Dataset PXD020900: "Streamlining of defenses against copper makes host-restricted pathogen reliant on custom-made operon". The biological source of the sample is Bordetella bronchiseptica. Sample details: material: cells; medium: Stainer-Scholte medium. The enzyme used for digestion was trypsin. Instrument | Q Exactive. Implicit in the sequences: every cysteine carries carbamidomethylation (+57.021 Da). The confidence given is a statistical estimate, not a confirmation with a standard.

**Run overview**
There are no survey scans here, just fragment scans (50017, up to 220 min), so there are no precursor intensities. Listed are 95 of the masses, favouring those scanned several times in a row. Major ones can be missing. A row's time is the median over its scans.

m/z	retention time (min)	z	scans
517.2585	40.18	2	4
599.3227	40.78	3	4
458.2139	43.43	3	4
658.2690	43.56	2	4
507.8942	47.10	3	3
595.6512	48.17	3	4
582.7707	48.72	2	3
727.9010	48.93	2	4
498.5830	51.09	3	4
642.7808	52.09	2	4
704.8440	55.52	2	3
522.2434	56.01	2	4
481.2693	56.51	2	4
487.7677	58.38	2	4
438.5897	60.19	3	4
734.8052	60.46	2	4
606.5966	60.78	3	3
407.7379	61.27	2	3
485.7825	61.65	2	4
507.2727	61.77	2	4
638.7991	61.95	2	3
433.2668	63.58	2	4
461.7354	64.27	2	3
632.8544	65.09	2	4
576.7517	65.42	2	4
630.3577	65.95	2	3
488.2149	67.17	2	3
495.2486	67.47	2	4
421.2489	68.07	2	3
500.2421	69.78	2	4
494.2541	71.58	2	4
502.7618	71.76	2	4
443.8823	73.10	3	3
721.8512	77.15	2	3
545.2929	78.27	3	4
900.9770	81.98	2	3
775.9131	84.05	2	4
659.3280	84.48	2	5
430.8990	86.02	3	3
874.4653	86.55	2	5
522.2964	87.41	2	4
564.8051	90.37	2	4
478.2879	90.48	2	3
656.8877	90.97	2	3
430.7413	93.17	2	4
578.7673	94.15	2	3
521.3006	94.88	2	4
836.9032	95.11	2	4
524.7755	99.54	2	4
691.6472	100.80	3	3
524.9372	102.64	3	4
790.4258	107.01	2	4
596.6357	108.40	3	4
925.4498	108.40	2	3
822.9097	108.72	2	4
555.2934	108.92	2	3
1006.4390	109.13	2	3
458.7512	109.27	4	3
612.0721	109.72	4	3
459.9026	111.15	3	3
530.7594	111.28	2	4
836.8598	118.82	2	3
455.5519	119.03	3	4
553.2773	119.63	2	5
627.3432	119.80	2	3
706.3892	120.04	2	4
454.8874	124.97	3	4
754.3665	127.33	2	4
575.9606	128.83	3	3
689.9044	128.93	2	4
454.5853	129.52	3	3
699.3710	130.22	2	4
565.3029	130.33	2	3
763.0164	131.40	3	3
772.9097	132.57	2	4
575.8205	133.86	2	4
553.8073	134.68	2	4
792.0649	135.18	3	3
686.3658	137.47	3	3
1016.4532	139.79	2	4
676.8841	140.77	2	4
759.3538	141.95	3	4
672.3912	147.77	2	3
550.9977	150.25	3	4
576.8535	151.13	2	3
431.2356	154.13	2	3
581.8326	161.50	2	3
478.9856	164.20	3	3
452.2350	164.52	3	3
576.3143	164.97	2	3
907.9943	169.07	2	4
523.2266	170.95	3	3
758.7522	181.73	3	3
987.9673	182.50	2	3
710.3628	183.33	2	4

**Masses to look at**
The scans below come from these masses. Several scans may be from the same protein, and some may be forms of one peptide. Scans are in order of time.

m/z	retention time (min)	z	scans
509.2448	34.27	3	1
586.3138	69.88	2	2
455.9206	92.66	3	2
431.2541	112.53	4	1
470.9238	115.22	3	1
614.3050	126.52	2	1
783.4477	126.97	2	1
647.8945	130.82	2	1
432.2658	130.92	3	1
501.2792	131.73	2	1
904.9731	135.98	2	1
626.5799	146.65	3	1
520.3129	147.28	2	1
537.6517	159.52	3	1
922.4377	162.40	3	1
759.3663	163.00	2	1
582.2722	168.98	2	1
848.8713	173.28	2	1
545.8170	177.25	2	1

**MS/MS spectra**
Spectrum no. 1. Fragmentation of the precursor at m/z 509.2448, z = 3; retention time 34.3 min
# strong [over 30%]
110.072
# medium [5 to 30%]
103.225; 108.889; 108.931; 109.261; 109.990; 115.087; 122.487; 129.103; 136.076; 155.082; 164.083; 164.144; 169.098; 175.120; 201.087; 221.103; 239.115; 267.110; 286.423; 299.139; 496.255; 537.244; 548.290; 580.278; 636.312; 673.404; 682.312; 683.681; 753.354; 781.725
Potential peptides:
1) HEQAAVHAADAYSR (very strong)
Source protein: Acetolactate synthase (ilvB_1, A0ABR4RLB0)
Explained peaks: y1+ = 175.12, y4+ = 496.26, y6+ = 682.31, y7+ = 753.35, b2+ = 267.11, b5+ = 537.24, b6+ = 636.31, a2+ = 239.12, imm. H = 110.07, imm. Y = 136.08

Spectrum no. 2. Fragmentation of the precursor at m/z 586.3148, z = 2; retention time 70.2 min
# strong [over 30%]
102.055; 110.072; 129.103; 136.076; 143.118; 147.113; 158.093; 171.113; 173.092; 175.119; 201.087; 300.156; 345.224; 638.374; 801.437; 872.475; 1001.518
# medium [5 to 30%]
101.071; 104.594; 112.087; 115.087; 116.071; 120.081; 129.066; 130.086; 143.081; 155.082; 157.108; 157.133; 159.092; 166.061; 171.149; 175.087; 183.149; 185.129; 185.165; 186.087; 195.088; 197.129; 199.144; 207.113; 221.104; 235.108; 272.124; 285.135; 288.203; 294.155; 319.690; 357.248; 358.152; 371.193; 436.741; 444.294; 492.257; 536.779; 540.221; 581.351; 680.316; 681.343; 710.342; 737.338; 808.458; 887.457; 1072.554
Potential peptides:
1) VAEAYGHVGLR (very strong)
Source protein: Acetolactate synthase (ilvB_1, A0ABR4RLB0)
Explained peaks: y1+ = 175.12, y2+ = 288.20, y3+ = 345.22, y4+ = 444.29, y5+ = 581.35, y6+ = 638.37, y6++ = 319.69, y7+ = 801.44, y8+ = 872.48, y8++ = 436.74, y9+ = 1001.52, y10+ = 1072.55, y10++ = 536.78, b2+ = 171.11, b3+ = 300.16, b4+ = 371.19, y1-H2O+ = 157.11, y1-NH3+ = 158.09, y9-H2O++ = 492.26, a2+ = 143.12, internal-AE-CO = 173.09, internal-GH = 195.09, internal-AE = 201.09, internal-AY-CO = 207.11, internal-AY = 235.11, internal-AEA = 272.12, internal-GHV = 294.16, internal-YGH = 358.15, imm. E = 102.06, imm. H = 110.07, imm. R-NH3 = 112.09, imm. Y = 136.08

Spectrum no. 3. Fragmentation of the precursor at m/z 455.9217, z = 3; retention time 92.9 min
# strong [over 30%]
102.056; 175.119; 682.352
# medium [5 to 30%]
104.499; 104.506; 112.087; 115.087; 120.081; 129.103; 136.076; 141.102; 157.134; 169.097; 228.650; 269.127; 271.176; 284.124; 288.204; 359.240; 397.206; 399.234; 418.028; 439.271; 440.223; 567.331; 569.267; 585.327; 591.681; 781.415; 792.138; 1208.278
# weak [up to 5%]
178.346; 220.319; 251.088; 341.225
Potential peptides:
1) IERPADVEPALR (very strong)
Source protein: Acetolactate synthase (ilvB_1, A0ABR4RLB0)
Explained peaks: y1+ = 175.12, y2+ = 288.20, y3+ = 359.24, y4++ = 228.65, y5+ = 585.33, b3+ = 399.23, b5+ = 567.33, b6+ = 682.35, b7+ = 781.42, y2-NH3+ = 271.18, y4-NH3+ = 439.27, internal-PA-CO = 141.10, internal-PA = 169.10, internal-PAD = 284.12, internal-VEPA = 397.21, internal-RPAD = 440.22, imm. E = 102.06, imm. R-NH3 = 112.09

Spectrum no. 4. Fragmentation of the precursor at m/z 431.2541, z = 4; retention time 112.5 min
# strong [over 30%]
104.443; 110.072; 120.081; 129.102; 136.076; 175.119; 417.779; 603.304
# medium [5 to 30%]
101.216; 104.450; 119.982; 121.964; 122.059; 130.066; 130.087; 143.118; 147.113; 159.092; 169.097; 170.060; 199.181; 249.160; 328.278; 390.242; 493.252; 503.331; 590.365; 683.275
Potential peptides:
1) KIIHIDIDPSSISKR (strong)
Source protein: Acetolactate synthase (ilvB_1, A0ABR4RLB0)
Explained peaks: y1+ = 175.12, y3+ = 390.24, y4+ = 503.33, y5+ = 590.37, imm. H = 110.07

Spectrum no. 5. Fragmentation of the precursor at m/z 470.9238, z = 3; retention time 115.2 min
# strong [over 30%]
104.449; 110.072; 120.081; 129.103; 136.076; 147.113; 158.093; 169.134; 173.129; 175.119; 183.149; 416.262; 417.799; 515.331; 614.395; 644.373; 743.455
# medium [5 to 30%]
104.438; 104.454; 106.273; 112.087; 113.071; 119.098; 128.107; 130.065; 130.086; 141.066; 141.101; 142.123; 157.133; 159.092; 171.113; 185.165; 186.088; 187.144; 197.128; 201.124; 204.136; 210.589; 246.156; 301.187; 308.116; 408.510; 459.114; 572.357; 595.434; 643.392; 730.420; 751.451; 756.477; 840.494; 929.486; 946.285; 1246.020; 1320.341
Potential peptides:
1) LTDLGCHVVGIAR (strong)
Source protein: NAD(P)H-binding protein, PF13460 family (L490_3109, A0ABR4R8P0)
Explained peaks: y1+ = 175.12, y2+ = 246.16, y4+ = 416.26, y5+ = 515.33, y6+ = 614.40, y7+ = 751.45, y1-NH3+ = 158.09, b2-H2O+ = 197.13, a2+ = 187.14, imm. H = 110.07, imm. R-NH3 = 112.09

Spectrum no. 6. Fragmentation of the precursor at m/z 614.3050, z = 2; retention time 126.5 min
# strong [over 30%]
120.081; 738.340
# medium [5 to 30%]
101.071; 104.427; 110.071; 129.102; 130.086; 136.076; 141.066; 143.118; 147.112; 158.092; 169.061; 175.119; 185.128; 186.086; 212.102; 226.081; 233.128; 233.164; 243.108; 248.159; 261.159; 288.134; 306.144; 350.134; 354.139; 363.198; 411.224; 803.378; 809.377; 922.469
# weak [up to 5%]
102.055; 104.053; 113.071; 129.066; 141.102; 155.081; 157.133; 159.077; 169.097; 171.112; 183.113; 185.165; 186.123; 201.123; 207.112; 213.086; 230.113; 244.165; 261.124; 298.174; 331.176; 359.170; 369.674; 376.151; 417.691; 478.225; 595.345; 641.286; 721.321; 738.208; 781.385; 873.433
Potential peptides:
1) GTFLAPYDTSR (very strong)
Source protein: UbiC transcription regulator-associated domain protein (L490_1356, A0ABR4R8L9)
Explained peaks: y1+ = 175.12, y3+ = 363.20, y4+ = 478.23, y5+ = 641.29, y6+ = 738.34, y6++ = 369.67, y7+ = 809.38, y8+ = 922.47, b2+ = 159.08, b3+ = 306.14, y1-NH3+ = 158.09, y6-NH3+ = 721.32, b2-H2O+ = 141.07, b3-H2O+ = 288.13, internal-AP-CO = 141.10, internal-LA-CO = 157.13, internal-AP = 169.10, internal-LA = 185.13, internal-PY-CO = 233.13, internal-FL-CO = 233.16, internal-PY = 261.12, internal-FL = 261.16, internal-PYD = 376.15, imm. F = 120.08, imm. Y = 136.08

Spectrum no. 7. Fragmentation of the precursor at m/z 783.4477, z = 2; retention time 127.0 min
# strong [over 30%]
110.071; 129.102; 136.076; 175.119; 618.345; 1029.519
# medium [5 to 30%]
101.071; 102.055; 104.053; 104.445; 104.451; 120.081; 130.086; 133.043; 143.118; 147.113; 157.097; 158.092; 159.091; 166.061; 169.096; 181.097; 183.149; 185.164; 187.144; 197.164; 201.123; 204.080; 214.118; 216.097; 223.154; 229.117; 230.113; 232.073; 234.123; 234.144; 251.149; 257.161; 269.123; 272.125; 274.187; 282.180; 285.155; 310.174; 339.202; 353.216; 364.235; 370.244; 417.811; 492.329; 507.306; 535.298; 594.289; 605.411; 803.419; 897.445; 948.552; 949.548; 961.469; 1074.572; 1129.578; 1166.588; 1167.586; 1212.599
Potential peptides:
1) KIIHIDIDPSSISK (strong)
Source protein: Acetolactate synthase (ilvB_1, A0ABR4RLB0)
Explained peaks: y1+ = 147.11, y2+ = 234.14, y6+ = 618.35, y10+ = 1074.57, b4+ = 492.33, b5+ = 605.41, b8+ = 948.55, y1-H2O+ = 129.10, y1-NH3+ = 130.09, internal-PSS = 272.13, internal-IIH = 364.24, imm. H = 110.07, b8+ iso1 = 949.55
Likely interfering peptide: GVGALHPESLAEEVR, charge 2, m/z 782.41; its peaks: b2+ = 157.10, y1+ = 175.12, b3+ = 214.12, y2+ = 274.19, b4+ = 285.16, b6+ = 535.30, y7+ = 803.42, y9+ = 1029.52

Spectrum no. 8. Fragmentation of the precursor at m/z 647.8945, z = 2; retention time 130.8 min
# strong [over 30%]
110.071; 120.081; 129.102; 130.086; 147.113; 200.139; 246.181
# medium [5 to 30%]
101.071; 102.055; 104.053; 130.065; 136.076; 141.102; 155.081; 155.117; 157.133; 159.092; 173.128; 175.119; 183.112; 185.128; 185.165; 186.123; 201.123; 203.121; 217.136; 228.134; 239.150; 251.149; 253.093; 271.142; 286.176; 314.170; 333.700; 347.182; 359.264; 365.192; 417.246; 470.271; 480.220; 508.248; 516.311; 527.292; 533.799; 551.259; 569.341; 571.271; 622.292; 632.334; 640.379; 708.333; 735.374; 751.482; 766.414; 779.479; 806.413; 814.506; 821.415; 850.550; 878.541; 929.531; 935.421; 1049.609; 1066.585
Potential peptides:
1) VRVDVPIVGNVK (very strong)
Source protein: Acetolactate synthase (ilvB_1, A0ABR4RLB0)
Explained peaks: y1+ = 147.11, y2+ = 246.18, y4+ = 417.25, y5+ = 516.31, b4+ = 470.27, b5+ = 569.34, b6++ = 333.70, b7+ = 779.48, b8+ = 878.54, b10+ = 1049.61, y1-H2O+ = 129.10, y1-NH3+ = 130.09, b2-NH3+ = 239.15, a7+ = 751.48, a8+ = 850.55, internal-VGN = 271.14, internal-VDV = 314.17
Likely interfering peptide: NLHDAALAELVK, charge 2, m/z 647.36; its peaks: b2+ = 228.13, y3+ = 359.26, b3+ = 365.19, b4+ = 480.22, b5+ = 551.26, b6+ = 622.29, b7+ = 735.37, b8+ = 806.41, y8+ = 814.51, y9+ = 929.53, y10+ = 1066.59

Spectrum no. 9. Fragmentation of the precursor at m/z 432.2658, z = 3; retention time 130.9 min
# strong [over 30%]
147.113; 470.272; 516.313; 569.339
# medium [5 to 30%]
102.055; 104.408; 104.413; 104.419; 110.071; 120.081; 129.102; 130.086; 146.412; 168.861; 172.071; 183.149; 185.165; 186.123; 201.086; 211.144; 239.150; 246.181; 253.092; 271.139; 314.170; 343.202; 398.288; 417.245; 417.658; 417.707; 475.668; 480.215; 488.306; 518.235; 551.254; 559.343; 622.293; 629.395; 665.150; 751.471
The same neutral mass as scan 8, at another charge and at about the same time. Recurring here: that scan's b4+, b5+, y1+, y2+, y4+ and y5+.
Potential peptides:
1) VRVDVPIVGNVK (very strong)
Source protein: Acetolactate synthase (ilvB_1, A0ABR4RLB0)
Explained peaks: y1+ = 147.11, y2+ = 246.18, y4+ = 417.25, y5+ = 516.31, y6+ = 629.40, b4+ = 470.27, b5+ = 569.34, y1-H2O+ = 129.10, y1-NH3+ = 130.09, b2-NH3+ = 239.15, b2-NH3++ = 120.08, internal-GN = 172.07, internal-PI-CO = 183.15, internal-PI = 211.14, internal-VGN = 271.14, internal-VDV = 314.17
Likely interfering peptide: NLHDAALAELVK, charge 3, m/z 431.91; its peaks: b4+ = 480.22, y4+ = 488.31, b5+ = 551.25, y5+ = 559.34, b6+ = 622.29

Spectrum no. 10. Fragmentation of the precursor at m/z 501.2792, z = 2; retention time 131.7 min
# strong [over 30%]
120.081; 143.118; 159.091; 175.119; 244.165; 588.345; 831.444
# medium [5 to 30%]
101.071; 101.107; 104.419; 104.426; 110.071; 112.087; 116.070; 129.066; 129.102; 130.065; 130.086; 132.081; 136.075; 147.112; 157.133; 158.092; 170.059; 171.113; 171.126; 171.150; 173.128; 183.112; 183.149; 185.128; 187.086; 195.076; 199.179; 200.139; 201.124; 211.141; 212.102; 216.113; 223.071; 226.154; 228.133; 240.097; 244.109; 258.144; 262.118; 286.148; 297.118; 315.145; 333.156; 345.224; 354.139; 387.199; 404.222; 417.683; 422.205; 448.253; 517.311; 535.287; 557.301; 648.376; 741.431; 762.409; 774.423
Potential peptides:
1) GIGWALTQR (very strong)
Source protein: NAD(P)H-binding protein, PF13460 family (L490_3109, A0ABR4R8P0)
Explained peaks: y1+ = 175.12, y3+ = 404.22, y4+ = 517.31, y5+ = 588.35, y6+ = 774.42, y7+ = 831.44, b2+ = 171.11, b3+ = 228.13, y1-NH3+ = 158.09, y2-NH3+ = 286.15, y3-NH3+ = 387.20, a2+ = 143.12, a3+ = 200.14, internal-GWA = 315.15, imm. Q = 101.07, imm. R-NH3 = 112.09, imm. W = 159.09

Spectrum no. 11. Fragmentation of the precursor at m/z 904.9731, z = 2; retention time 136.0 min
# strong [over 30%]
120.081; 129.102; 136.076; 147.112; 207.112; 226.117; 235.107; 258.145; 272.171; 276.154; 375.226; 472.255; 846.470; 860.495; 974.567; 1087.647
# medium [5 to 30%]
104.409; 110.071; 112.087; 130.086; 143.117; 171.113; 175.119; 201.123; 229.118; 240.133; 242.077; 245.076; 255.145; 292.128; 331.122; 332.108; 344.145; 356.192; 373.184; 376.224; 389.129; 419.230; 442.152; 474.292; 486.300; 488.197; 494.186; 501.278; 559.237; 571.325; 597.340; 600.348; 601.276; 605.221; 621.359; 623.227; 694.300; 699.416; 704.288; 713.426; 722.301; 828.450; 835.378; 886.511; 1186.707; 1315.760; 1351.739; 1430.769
Potential peptides:
1) YAGSDEVIKPQFVVEK (very strong)
Source protein: Acetolactate synthase (ilvB_1, A0ABR4RLB0)
Explained peaks: y1+ = 147.11, y2+ = 276.15, y3+ = 375.23, y4+ = 474.29, y5+ = 621.36, y7+ = 846.47, y8+ = 974.57, y9+ = 1087.65, y10+ = 1186.71, y11+ = 1315.76, y12+ = 1430.77, b2+ = 235.11, b3+ = 292.13, b5+ = 494.19, b6+ = 623.23, b7+ = 722.30, b8+ = 835.38, y1-H2O+ = 129.10, y1-NH3+ = 130.09, y2-H2O+ = 258.15, y7-H2O+ = 828.45, b6-H2O+ = 605.22, b7-H2O+ = 704.29, a2+ = 207.11, a7+ = 694.30, internal-EV-CO = 201.12, internal-PQ = 226.12, internal-EV = 229.12, internal-DE = 245.08, internal-AGSD = 331.12, internal-SDE = 332.11, internal-DEV = 344.15, internal-PQF = 373.18, internal-GSDE = 389.13, internal-PQFV = 472.26, internal-KPQF = 501.28, internal-PQFVV = 571.33, imm. F = 120.08, imm. Y = 136.08

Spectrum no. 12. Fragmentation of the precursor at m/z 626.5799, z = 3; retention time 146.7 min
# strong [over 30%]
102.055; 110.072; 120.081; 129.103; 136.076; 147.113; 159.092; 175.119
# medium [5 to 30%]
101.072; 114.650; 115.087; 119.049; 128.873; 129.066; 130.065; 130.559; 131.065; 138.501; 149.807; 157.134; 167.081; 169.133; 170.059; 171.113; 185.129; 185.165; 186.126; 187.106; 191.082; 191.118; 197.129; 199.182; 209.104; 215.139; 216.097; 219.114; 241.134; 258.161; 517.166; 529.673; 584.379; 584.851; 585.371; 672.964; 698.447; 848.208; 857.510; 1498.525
Potential peptides: unidentified

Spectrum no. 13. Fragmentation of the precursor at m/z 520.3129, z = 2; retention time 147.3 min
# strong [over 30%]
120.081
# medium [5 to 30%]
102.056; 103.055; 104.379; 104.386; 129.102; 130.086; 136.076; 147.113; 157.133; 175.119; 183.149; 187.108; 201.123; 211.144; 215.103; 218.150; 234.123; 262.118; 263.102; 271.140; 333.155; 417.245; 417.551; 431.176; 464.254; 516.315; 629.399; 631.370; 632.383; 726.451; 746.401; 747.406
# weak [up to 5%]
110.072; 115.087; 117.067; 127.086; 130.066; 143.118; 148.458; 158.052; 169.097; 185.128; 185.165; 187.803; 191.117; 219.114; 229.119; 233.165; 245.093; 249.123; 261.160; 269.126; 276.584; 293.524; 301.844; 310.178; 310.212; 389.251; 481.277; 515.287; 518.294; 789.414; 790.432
Against scan 8, this peptide measures about 255.16 Da lighter. Shared peaks include scan 8's y1+, y4+ and y5+. Moved by the same mass: scan 8's b4+ to 215.10 (b2+ here).
Potential peptides:
1) VDVPIVGNVK (very strong)
Source protein: Acetolactate synthase (ilvB_1, A0ABR4RLB0)
Explained peaks: y1+ = 147.11, y4+ = 417.25, y5+ = 516.32, y6+ = 629.40, y7+ = 726.45, b2+ = 215.10, y1-H2O+ = 129.10, y1-NH3+ = 130.09, a2+ = 187.11, internal-VGN = 271.14, internal-VPI = 310.21, internal-PIVGN = 481.28

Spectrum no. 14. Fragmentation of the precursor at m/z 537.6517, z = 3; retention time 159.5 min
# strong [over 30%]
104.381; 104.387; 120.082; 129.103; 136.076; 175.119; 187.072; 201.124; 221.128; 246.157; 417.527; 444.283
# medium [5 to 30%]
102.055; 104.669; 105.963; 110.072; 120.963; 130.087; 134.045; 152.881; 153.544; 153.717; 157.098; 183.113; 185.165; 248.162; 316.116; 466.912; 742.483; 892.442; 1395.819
Potential peptides: no confident match

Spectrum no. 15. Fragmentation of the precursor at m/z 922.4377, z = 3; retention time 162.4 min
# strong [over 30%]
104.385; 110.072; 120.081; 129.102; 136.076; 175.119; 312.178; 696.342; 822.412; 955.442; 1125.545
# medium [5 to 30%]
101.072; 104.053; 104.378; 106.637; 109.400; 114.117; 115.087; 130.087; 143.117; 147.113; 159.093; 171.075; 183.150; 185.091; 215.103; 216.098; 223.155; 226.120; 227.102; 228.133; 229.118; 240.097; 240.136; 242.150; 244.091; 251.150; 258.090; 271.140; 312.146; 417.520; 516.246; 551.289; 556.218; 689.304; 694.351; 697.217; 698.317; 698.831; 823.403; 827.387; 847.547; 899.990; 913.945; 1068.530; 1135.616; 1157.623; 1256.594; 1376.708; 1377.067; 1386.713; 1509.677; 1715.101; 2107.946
Potential peptides:
1) HLVDQTGAPCTNTLMGLGAMPATDHR picked at isotope +1 (strong)
Source protein: Acetolactate synthase (ilvB_1, A0ABR4RLB0)
Explained peaks: y1+ = 175.12, y2+ = 312.18, y6+ = 696.34, y7+ = 827.39, y9+ = 955.44, y10+ = 1068.53, y11+ = 1125.55, y12+ = 1256.59, b2+ = 251.15, b6+ = 694.35, b8+ = 822.41, b13++ = 698.32, a2+ = 223.16, internal-VD = 215.10, internal-TN = 216.10, internal-GAP = 226.12, internal-GLG = 228.13, internal-LGA = 242.15, internal-DQ = 244.09, internal-PC = 258.09, imm. Q = 101.07, imm. M = 104.05, imm. H = 110.07

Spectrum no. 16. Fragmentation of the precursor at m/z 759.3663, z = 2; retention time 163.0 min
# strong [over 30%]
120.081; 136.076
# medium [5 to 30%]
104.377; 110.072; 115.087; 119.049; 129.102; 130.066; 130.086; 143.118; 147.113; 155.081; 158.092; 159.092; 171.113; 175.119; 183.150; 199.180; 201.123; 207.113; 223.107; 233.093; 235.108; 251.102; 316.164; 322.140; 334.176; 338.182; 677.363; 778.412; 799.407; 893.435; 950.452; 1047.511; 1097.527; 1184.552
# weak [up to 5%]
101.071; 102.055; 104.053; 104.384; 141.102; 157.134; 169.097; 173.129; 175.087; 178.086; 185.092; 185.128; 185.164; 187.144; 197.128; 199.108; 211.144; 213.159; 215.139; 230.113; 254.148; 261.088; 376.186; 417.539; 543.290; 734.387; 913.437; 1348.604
Potential peptides:
1) VAYSFGDTPIEYR (very strong)
Source protein: UbiC transcription regulator-associated domain protein (L490_1356, A0ABR4R8L9)
Explained peaks: y1+ = 175.12, y2+ = 338.18, y5+ = 677.36, y6+ = 778.41, y7+ = 893.44, y8+ = 950.45, y9+ = 1097.53, y10+ = 1184.55, b2+ = 171.11, b3+ = 334.18, y1-NH3+ = 158.09, b3-H2O+ = 316.16, a2+ = 143.12, internal-PI-CO = 183.15, internal-TP = 199.11, internal-AY-CO = 207.11, internal-PI = 211.14, internal-YS-CO = 223.11, internal-YS-H2O = 233.09, internal-AY = 235.11, internal-YS = 251.10, internal-AYS = 322.14, imm. E = 102.06, imm. F = 120.08, imm. Y = 136.08

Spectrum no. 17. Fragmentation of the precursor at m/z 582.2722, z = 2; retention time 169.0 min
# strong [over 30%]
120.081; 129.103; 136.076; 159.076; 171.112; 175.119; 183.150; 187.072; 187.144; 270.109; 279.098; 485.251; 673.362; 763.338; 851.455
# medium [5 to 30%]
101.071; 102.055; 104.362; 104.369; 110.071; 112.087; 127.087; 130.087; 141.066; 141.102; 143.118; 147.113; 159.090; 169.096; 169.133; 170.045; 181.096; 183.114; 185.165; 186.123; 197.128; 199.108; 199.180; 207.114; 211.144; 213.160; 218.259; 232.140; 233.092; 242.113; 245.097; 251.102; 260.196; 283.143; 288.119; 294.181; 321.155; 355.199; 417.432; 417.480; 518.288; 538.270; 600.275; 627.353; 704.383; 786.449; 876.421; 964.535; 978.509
Potential peptides:
1) DATIYDFYR (very strong)
Source protein: UbiC transcription regulator-associated domain protein (L490_1356, A0ABR4R8L9)
Explained peaks: y1+ = 175.12, y3+ = 485.25, y4+ = 600.28, y5+ = 763.34, y6+ = 876.42, b2+ = 187.07, b3+ = 288.12, y2-NH3+ = 321.16, b3-H2O+ = 270.11, a2+ = 159.08, imm. R-NH3 = 112.09, imm. F = 120.08, imm. Y = 136.08

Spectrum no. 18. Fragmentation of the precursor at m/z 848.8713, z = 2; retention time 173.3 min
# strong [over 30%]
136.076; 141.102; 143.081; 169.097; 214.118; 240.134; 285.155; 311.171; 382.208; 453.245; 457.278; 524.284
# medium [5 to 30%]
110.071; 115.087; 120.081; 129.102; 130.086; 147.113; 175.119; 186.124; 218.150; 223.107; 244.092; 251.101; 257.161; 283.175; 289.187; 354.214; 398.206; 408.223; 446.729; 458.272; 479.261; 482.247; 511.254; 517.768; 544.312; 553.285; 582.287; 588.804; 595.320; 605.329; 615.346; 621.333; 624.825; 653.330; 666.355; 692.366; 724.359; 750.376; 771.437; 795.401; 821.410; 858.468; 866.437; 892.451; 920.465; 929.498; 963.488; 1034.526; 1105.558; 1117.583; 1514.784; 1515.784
Potential peptides:
1) YSESYM(ox)DSLPDFVK (weak)
Source protein: Acetolactate synthase (ilvB_1, A0ABR4RLB0), if the peptide is right
Explained peaks: y1+ = 147.11, y5+ = 605.33, y8+ = 920.47, b2+ = 251.10, y1-H2O+ = 129.10, y1-NH3+ = 130.09, a2+ = 223.11, imm. F = 120.08, imm. Y = 136.08

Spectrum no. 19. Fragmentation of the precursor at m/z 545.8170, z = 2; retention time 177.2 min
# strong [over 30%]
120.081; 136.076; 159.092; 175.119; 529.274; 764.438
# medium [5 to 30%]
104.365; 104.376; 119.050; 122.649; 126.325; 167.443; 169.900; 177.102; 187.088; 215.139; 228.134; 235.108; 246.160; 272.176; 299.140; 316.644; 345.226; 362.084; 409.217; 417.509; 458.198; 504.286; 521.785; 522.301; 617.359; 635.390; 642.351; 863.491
Potential peptides:
1) AGVVFLDTLR (very strong)
Source protein: NAD(P)H-binding protein, PF13460 family (L490_4807, A0ABR4RF94)
Explained peaks: y1+ = 175.12, y4+ = 504.29, y5+ = 617.36, y6+ = 764.44, y7+ = 863.49, b3+ = 228.13, imm. F = 120.08

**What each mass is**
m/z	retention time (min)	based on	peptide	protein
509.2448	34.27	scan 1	HEQAAVHAADAYSR	Acetolactate synthase (A0ABR4RLB0)
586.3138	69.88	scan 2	VAEAYGHVGLR	Acetolactate synthase (A0ABR4RLB0)
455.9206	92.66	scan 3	IERPADVEPALR	Acetolactate synthase (A0ABR4RLB0)
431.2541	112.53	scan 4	KIIHIDIDPSSISKR	Acetolactate synthase (A0ABR4RLB0)
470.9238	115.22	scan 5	LTDLGCHVVGIAR	NAD(P)H-binding protein, PF13460 family (A0ABR4R8P0)
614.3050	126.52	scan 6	GTFLAPYDTSR	UbiC transcription regulator-associated domain protein (A0ABR4R8L9)
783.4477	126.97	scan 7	KIIHIDIDPSSISK	Acetolactate synthase (A0ABR4RLB0)
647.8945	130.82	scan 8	VRVDVPIVGNVK	Acetolactate synthase (A0ABR4RLB0)
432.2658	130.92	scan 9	VRVDVPIVGNVK	Acetolactate synthase (A0ABR4RLB0)
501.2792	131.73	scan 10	GIGWALTQR	NAD(P)H-binding protein, PF13460 family (A0ABR4R8P0)
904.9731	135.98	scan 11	YAGSDEVIKPQFVVEK	Acetolactate synthase (A0ABR4RLB0)
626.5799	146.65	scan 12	no label	-
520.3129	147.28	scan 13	VDVPIVGNVK	Acetolactate synthase (A0ABR4RLB0)
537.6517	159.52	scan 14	no label	-
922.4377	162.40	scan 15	HLVDQTGAPCTNTLMGLGAMPATDHR picked at isotope +1	Acetolactate synthase (A0ABR4RLB0)
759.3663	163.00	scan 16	VAYSFGDTPIEYR	UbiC transcription regulator-associated domain protein (A0ABR4R8L9)
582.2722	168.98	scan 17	DATIYDFYR	UbiC transcription regulator-associated domain protein (A0ABR4R8L9)
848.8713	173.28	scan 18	YSESYM(ox)DSLPDFVK (uncertain)	Acetolactate synthase (A0ABR4RLB0), if the peptide is right
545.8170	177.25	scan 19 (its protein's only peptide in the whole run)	AGVVFLDTLR	NAD(P)H-binding protein, PF13460 family (A0ABR4RF94) (rests on one peptide)

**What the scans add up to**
- Scans 1, 2, 3, 4, 7, 8, 9, 11, 13 and 15: 9 peptides of Acetolactate synthase (ilvB_1, A0ABR4RLB0). These scans cover residues 49-62, 226-251, 298-324, 364-379 and 506-528 of its 571 residues. Scan 18 may belong here too.
- Scans 5 and 10: 2 peptides of NAD(P)H-binding protein, PF13460 family (L490_3109, A0ABR4R8P0). These scans cover residues 14-35 of its 238 residues.
- Scans 6, 16 and 17: 3 peptides of UbiC transcription regulator-associated domain protein (L490_1356, A0ABR4R8L9). These scans cover residues 85-95, 179-187 and 228-240 of its 263 residues.